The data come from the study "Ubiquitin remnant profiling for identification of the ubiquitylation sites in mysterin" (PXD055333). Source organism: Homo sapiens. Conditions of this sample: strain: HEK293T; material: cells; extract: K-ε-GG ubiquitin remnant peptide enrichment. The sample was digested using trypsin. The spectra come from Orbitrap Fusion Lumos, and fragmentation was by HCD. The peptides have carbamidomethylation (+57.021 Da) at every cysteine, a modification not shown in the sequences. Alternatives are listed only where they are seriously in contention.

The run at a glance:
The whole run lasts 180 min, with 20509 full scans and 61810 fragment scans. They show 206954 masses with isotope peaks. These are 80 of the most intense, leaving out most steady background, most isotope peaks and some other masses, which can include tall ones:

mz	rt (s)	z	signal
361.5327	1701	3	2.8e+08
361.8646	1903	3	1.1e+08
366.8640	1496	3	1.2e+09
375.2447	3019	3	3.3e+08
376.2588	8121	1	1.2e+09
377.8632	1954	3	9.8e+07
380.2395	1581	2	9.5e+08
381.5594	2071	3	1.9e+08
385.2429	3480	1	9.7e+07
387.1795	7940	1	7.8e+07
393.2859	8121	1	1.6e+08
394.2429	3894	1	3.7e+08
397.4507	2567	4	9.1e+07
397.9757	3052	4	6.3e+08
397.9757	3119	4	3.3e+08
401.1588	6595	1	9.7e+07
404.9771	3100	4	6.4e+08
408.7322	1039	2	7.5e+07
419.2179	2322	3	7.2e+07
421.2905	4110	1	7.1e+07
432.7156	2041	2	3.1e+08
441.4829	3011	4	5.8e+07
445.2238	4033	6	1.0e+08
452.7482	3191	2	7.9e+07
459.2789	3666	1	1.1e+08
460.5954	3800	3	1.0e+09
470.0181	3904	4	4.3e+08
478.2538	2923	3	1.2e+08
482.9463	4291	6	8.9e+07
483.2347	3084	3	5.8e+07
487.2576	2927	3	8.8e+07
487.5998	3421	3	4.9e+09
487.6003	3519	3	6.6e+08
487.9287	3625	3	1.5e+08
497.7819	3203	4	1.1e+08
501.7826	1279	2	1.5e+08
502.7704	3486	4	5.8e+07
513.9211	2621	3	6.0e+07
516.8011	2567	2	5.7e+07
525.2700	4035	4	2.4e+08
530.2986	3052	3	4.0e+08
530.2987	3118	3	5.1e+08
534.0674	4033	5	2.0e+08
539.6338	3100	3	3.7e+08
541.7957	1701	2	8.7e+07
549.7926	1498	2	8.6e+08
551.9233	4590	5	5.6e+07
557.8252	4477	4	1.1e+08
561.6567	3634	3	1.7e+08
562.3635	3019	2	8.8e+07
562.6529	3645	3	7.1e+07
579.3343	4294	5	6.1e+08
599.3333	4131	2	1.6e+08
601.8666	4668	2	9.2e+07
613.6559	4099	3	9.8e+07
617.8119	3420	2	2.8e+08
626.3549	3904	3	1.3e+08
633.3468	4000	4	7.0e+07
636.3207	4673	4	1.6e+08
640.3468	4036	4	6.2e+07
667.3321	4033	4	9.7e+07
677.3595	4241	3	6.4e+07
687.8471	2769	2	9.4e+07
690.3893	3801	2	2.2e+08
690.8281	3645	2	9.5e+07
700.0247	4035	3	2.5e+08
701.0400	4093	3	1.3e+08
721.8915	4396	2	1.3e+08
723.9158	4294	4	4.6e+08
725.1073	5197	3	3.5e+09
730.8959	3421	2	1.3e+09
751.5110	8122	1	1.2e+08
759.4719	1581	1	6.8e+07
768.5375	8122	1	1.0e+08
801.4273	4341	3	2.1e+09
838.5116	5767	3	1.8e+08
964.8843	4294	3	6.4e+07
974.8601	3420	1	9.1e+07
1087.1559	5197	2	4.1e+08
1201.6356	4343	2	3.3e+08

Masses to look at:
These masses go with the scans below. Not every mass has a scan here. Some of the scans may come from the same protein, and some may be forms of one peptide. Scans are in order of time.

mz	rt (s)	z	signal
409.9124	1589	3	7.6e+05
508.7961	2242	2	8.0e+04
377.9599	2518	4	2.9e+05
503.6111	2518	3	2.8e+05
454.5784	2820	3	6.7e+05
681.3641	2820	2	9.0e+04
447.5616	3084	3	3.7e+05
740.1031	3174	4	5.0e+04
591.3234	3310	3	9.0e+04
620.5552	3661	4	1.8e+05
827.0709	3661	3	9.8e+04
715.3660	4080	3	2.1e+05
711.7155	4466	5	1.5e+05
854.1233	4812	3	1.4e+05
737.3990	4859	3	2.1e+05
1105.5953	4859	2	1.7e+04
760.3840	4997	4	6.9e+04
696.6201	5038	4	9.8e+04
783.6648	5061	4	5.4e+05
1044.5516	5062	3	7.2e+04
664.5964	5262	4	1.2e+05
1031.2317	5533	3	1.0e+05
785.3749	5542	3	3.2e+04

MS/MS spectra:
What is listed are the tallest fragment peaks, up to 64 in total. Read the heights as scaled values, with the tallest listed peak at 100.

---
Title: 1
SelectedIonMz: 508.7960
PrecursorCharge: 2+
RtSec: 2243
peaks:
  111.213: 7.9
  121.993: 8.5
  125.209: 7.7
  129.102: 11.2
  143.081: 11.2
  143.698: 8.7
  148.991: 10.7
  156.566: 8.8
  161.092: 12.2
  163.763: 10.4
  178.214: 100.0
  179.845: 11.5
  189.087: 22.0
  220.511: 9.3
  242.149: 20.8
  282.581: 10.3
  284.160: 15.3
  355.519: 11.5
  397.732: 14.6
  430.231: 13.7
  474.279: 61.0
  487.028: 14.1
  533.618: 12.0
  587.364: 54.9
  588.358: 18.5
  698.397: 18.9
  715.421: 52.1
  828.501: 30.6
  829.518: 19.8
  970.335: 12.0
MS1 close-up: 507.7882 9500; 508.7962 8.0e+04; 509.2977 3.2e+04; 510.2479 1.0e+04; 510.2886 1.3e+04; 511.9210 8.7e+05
Proposed sequence: STLQIGK(gg)R (0.99)
Fragment annotation: 161.092 is a2 | 189.087 is b2 | 242.149 is int(LQ) | 284.160 is b3-H2O | 430.231 is b4 | 474.279 is y3 | 587.364 is y4 | 698.397 is y5-NH3 | 715.421 is y5 | 828.501 is y6

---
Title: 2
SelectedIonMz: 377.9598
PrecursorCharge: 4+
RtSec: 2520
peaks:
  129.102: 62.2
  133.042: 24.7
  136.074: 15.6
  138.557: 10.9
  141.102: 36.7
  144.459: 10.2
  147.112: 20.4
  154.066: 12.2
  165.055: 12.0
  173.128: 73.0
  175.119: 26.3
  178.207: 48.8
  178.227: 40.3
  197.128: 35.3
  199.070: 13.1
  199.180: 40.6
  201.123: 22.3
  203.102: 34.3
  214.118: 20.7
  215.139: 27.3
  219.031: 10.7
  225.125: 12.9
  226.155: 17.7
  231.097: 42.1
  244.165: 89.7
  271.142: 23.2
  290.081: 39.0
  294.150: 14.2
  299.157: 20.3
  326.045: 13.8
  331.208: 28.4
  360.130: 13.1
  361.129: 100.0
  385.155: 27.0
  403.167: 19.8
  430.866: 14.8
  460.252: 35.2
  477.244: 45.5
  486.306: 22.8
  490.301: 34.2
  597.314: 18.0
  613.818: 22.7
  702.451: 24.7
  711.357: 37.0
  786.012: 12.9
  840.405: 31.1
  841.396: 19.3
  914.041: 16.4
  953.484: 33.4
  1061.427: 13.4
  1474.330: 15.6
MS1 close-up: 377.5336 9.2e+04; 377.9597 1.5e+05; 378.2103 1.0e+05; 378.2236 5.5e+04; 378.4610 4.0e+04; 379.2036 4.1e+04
Proposed sequence: IISK(gg)IENHEGVR (0.99)
Fragment annotation: 175.119 is y1 | 199.180 is a2 | 299.157 is y5(2+) | 331.208 is y3 | 460.252 is y4 | 477.244 is y8(2+) | 597.314 is y5 | 711.357 is y6 | 840.405 is y7 | 953.484 is y8

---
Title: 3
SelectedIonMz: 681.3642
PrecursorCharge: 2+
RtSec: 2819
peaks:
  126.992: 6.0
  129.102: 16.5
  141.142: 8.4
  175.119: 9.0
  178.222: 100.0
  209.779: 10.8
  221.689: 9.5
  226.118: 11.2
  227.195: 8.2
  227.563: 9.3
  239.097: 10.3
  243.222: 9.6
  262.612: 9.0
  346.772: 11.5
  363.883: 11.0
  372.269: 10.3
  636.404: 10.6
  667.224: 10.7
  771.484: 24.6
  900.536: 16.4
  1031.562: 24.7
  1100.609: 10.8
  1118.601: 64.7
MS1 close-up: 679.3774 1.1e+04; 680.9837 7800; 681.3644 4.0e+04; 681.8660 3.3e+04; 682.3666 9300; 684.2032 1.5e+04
Proposed sequence: DKSMEGLK(gg)ALR (0.99)
Fragment annotation: 175.119 is y1 | 226.118 is b2-H2O | 771.484 is y6 | 900.536 is y7 | 1031.562 is y8 | 1118.601 is y9

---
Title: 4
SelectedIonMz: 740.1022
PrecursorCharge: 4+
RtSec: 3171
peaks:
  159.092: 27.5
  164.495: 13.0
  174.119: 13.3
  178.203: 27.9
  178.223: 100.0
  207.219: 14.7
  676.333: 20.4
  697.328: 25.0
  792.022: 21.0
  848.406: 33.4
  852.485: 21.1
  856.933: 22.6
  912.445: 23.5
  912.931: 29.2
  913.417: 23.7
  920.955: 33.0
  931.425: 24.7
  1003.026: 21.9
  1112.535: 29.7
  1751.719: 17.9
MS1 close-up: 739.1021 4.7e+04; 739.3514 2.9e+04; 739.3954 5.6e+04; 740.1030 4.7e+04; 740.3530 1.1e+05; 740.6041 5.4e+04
Proposed sequence: HQASSSVFSWQQEK(gg)TPSHLSSNSQR (0.60)
Fragment annotation: 159.092 is imm. W | 676.333 is y16(3+) | 697.328 is b7 | 848.406 is y14-NH3(2+) | 856.933 is y14(2+) | 912.445 is y15-NH3(2+) | 913.417 is b9-H2O | 920.955 is y15(2+) | 931.425 is b9 | 1112.535 is y10

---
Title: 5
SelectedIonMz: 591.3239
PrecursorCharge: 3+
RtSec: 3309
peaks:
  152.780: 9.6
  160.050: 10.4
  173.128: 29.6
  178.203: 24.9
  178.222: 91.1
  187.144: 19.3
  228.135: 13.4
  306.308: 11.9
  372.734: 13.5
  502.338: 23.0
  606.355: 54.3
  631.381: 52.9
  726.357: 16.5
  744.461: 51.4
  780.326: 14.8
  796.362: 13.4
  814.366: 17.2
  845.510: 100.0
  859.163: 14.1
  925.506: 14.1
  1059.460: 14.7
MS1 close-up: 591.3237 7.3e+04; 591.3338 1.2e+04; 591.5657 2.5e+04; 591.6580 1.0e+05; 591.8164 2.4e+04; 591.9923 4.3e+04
Proposed sequence: INQQENSLTLEK(gg)LK (0.85); or INQQENSLTLEKLK(gg) (0.05)
Positional isomers that this scan does not fully resolve.
Fragment annotation (best match): 228.135 is b2 | 372.734 is y5(2+) | 502.338 is y3 | 631.381 is y4 | 744.461 is y5 | 796.362 is b7-H2O | 814.366 is b7 | 845.510 is y6

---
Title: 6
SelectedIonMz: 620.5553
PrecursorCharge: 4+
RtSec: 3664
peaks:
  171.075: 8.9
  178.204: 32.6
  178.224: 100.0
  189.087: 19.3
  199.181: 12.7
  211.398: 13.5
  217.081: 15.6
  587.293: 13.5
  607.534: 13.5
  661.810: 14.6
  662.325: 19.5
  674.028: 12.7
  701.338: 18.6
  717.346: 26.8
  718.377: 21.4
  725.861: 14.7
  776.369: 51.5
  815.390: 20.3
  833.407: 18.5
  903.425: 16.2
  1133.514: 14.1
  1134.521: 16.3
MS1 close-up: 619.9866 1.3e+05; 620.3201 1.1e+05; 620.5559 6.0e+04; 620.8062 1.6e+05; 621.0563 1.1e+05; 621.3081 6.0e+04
Proposed sequence: SENEK(gg)LLTQMESEKENLQSK (0.90)
Fragment annotation: 189.087 is a2 | 217.081 is b2 | 587.293 is y10-H2O(2+) | 661.810 is y11(2+) | 674.028 is y16(3+) | 701.338 is y6-NH3 | 717.346 is y12-NH3(2+) | 718.377 is y6 | 776.369 is y13(2+) | 815.390 is b6

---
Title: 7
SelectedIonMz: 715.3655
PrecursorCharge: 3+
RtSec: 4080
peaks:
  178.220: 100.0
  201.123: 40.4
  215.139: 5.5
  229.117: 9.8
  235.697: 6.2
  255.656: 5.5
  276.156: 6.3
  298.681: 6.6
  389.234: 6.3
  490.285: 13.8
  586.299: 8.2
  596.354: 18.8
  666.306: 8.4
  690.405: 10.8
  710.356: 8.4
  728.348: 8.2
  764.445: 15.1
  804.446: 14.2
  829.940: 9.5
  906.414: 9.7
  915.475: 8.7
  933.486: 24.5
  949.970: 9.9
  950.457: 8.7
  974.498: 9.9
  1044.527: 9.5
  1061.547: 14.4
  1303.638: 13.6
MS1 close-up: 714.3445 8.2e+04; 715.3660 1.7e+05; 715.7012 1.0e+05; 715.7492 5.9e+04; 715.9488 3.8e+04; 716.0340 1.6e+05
Proposed sequence: DLQEK(gg)INQQENSLTLEK (0.99)
Fragment annotation: 201.123 is a2 | 215.139 is int(LT) | 229.117 is b2 | 276.156 is y2 | 389.234 is y3 | 490.285 is y4 | 586.299 is y10-H2O(2+) | 690.405 is y6 | 710.356 is b5-H2O | 728.348 is b5 | 804.446 is y7 | 829.940 is y13(2+) | 915.475 is y8-H2O | 933.486 is y8 | 949.970 is y15-NH3(2+) | 1044.527 is y9-NH3 | 1061.547 is y9 | 1303.638 is y11

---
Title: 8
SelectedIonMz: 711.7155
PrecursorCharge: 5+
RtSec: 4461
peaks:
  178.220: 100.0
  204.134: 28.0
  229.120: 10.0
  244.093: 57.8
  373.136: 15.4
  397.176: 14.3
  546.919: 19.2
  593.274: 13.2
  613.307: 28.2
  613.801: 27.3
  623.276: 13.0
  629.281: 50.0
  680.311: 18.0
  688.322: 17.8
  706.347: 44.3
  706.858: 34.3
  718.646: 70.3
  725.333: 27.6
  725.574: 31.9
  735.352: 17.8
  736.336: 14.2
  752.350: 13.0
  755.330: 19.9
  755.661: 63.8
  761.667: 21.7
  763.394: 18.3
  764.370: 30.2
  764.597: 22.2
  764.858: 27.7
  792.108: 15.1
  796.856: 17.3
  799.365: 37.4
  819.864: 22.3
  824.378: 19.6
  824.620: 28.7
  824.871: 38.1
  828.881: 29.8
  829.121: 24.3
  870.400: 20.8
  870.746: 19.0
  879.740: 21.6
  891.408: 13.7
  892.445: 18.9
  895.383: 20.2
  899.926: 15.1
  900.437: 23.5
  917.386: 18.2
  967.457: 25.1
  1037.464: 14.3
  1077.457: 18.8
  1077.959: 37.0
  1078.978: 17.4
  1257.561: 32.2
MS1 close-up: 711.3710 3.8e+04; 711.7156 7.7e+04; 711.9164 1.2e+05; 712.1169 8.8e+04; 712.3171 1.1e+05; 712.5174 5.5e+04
Proposed sequence: not identified

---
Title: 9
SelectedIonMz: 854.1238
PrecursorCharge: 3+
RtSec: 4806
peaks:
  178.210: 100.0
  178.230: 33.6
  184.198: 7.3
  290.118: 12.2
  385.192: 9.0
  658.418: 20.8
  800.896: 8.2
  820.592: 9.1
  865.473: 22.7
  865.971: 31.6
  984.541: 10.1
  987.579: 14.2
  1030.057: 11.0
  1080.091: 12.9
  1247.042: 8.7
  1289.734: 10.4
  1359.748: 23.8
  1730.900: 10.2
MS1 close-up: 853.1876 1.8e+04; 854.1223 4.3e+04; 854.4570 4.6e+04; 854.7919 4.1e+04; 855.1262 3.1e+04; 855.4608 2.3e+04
Proposed sequence: MGTLVSLEPSSVASDVSK(gg)PVLTTK (0.90)
Fragment annotation: 290.118 is b3 | 385.192 is b4-H2O | 658.418 is y6 | 865.473 is y16(2+) | 865.971 is y16(2+)+i | 987.579 is y8 | 1030.057 is y19(2+) | 1359.748 is y12

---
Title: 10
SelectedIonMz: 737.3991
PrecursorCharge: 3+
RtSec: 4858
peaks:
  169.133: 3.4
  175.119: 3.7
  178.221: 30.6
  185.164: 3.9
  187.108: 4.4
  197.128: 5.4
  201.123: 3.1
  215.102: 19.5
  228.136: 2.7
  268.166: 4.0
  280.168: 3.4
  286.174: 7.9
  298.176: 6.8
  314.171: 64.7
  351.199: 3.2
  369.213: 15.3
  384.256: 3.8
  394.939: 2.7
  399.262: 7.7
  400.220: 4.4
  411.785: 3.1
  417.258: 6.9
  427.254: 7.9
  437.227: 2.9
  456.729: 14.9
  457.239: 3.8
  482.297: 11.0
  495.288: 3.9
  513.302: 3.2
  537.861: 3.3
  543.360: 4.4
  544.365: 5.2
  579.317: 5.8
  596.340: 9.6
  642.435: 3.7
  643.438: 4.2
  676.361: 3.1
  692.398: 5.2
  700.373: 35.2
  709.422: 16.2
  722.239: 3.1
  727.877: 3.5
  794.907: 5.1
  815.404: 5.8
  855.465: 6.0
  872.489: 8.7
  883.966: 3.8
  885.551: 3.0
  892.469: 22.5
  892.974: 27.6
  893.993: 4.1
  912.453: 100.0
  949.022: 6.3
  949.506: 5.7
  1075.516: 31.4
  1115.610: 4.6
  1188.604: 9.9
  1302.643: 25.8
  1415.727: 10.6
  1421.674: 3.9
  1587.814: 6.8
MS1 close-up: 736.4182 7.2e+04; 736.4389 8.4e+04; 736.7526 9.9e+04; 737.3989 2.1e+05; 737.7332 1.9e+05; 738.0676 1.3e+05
Proposed sequence: VDVIPVTAINLYPDGPEK(gg)R (0.99)
Fragment annotation: 169.133 is int(PV-CO) | 175.119 is y1 | 187.108 is a2 | 197.128 is int(PV) | 201.123 is int(VT) | 215.102 is b2 | 228.136 is int(IN) | 280.168 is int(PVT-H2O) | 286.174 is a3 | 298.176 is int(PVT) | 314.171 is b3 | 369.213 is int(PVTA) | 399.262 is a4 | 400.220 is int(TAIN) | 417.258 is y2 | 427.254 is b4 | 456.729 is y7(2+) | 482.297 is int(PVTAI) | 596.340 is int(PVTAIN) | 700.373 is y5 | 815.404 is y6 | 883.966 is y15-NH3(2+) | 892.469 is y15(2+) | 892.974 is y15(2+)+i | 912.453 is y7 | 949.022 is y16(2+) | 1075.516 is y8 | 1188.604 is y9 | 1302.643 is y10 | 1415.727 is y11 | 1587.814 is y13

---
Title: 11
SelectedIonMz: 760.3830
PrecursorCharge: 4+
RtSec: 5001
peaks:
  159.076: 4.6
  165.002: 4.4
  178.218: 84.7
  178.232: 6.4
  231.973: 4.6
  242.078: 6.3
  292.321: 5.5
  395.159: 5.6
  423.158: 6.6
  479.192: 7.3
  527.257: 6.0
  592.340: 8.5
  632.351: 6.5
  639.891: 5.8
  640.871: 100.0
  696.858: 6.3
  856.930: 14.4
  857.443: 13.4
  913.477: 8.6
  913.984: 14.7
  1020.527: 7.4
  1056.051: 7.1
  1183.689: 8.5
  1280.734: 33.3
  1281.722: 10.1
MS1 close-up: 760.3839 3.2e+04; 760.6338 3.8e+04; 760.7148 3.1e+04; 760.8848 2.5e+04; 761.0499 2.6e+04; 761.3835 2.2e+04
Proposed sequence: QDKEGALGEADVIECLSLEK(gg)LVNEHK (0.55)
Fragment annotation: 527.257 is y4 | 856.930 is y13(2+) | 913.477 is y14(2+) | 913.984 is y14(2+)+i | 1020.527 is y16(2+) | 1056.051 is y17(2+)

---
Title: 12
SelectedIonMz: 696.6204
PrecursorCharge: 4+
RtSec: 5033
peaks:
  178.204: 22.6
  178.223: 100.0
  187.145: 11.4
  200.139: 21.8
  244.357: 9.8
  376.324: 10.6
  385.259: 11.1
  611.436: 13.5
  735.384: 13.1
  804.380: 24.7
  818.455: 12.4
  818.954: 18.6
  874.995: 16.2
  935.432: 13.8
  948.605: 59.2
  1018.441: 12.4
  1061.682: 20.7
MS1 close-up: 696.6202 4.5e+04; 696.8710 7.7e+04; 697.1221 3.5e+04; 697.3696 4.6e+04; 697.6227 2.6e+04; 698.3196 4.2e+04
Proposed sequence: KFLDGNEMTLADCNLLPK(gg)LHIVK (0.55)
Fragment annotation: 804.380 is b7 | 935.432 is b8 | 948.605 is y7 | 1061.682 is y8

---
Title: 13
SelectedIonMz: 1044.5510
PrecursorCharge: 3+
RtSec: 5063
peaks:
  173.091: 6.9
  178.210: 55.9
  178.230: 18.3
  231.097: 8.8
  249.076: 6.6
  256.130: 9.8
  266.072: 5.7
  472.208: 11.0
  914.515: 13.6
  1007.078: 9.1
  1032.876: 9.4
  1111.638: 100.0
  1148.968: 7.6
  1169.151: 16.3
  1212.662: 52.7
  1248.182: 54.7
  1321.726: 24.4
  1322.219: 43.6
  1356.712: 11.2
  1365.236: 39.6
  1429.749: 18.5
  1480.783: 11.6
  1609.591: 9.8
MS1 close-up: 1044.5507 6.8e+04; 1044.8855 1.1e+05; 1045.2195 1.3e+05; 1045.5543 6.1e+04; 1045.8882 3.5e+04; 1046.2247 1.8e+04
Proposed sequence: TATESFASDPILYRPVAVALDTK(gg)GPEIR (0.90)
Fragment annotation: 173.091 is b2 | 231.097 is int(TE) | 256.130 is b3-H2O | 472.208 is b5-H2O | 914.515 is y7 | 1111.638 is y19(2+) | 1169.151 is y20(2+) | 1212.662 is y21(2+) | 1248.182 is y22(2+) | 1321.726 is y23(2+) | 1322.219 is y23(2+)+i | 1356.712 is y24-NH3(2+) | 1365.236 is y24(2+) | 1429.749 is y25(2+)

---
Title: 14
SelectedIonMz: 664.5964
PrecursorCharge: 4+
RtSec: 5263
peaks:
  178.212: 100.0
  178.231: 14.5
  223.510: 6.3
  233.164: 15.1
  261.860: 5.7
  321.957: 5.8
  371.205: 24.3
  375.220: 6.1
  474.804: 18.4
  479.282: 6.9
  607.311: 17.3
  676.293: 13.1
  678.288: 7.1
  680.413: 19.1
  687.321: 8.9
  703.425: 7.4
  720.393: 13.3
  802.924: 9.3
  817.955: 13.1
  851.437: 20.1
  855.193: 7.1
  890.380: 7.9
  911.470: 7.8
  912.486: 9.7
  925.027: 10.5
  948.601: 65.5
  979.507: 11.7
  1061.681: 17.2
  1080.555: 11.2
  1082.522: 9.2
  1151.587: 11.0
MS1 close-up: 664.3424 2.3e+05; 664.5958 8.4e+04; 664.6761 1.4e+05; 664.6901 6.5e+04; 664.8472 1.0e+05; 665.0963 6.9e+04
Proposed sequence: FLDGNEMTLADCNLLPK(gg)LHIVK (0.50); or FLDGNEMTLADCNLLPKLHIVK(gg) (0.05)
Positional isomers that this scan does not fully resolve.
Fragment annotation (best match): 233.164 is a2 | 474.804 is y7(2+) | 676.293 is b6 | 703.425 is int(PK(gg)LHI) | 817.955 is y13(2+) | 890.380 is b8-H2O | 925.027 is y15(2+) | 948.601 is y7 | 1061.681 is y8

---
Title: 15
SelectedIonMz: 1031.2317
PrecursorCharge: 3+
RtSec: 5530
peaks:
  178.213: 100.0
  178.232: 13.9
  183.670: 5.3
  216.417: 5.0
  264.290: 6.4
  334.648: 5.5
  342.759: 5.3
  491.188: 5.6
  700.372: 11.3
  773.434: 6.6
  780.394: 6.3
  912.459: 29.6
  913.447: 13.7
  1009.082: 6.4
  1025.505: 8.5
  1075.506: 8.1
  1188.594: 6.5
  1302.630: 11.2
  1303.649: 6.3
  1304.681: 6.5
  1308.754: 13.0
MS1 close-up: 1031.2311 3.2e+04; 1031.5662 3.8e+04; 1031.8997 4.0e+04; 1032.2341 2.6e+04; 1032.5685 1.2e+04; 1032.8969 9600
Proposed sequence: no peptide assigned

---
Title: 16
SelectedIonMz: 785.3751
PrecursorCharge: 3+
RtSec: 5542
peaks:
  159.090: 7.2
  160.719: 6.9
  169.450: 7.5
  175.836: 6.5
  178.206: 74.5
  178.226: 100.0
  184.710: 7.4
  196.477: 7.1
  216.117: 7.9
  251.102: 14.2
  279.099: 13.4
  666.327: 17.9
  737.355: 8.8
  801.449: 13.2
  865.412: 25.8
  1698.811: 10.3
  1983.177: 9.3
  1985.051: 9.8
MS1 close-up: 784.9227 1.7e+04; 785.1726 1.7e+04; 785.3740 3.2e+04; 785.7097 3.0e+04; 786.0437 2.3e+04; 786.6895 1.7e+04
Proposed sequence: DYITYWK(gg)EYIQAGYSSPR (0.90)
Fragment annotation: 159.090 is imm. W | 251.102 is a2 | 279.099 is b2 | 666.327 is y6 | 737.355 is y7 | 865.412 is y8 | 1698.811 is y13

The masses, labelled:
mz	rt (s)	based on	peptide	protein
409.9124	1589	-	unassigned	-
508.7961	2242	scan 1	STLQIGK(gg)R	CENPF
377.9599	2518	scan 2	IISK(gg)IENHEGVR	PKM
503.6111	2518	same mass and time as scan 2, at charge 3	IISK(gg)IENHEGVR	PKM
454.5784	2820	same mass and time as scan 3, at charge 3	DKSMEGLK(gg)ALR	PSMG3
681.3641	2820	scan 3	DKSMEGLK(gg)ALR	PSMG3
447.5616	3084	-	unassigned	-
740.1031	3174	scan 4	HQASSSVFSWQQEK(gg)TPSHLSSNSQR (uncertain)	CENPF, if the peptide is right
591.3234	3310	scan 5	INQQENSLTLEK(gg)LK (site uncertain)	CENPF
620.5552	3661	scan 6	SENEK(gg)LLTQMESEKENLQSK	CENPF
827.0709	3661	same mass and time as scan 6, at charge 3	SENEK(gg)LLTQMESEKENLQSK	CENPF
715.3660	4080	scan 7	DLQEK(gg)INQQENSLTLEK	CENPF
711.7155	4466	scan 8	unassigned	-
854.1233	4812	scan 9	MGTLVSLEPSSVASDVSK(gg)PVLTTK	PSMG3
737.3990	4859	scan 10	VDVIPVTAINLYPDGPEK(gg)R	GINM1
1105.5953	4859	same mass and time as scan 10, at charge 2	VDVIPVTAINLYPDGPEK(gg)R	GINM1
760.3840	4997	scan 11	QDKEGALGEADVIECLSLEK(gg)LVNEHK (uncertain)	ARL13B, if the peptide is right
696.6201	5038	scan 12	KFLDGNEMTLADCNLLPK(gg)LHIVK (uncertain)	CLIC4, if the peptide is right
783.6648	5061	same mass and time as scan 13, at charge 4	TATESFASDPILYRPVAVALDTK(gg)GPEIR	PKM
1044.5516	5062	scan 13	TATESFASDPILYRPVAVALDTK(gg)GPEIR	PKM
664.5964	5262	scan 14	FLDGNEMTLADCNLLPK(gg)LHIVK (uncertain)	CLIC4, if the peptide is right
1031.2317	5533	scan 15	unassigned	-
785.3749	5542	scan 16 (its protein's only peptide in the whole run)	DYITYWK(gg)EYIQAGYSSPR	JMJD4 (rests on one peptide)

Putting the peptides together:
- Scans 1, 5, 6 and 7: 4 peptides of Centromere protein F (CENPF, P49454). These scans cover residues 257-264, 539-557 and 624-643 of its 3114 residues. Scan 4 may belong here too.
- Scans 2 and 13: 2 peptides of Pyruvate kinase PKM (PKM, P14618). These scans cover residues 93-120 and 267-278 of its 531 residues.
- Scans 3 and 9: 2 peptides of Proteasome assembly chaperone 3 (PSMG3, Q9BT73). These scans cover residues 42-65 and 103-113 of its 122 residues.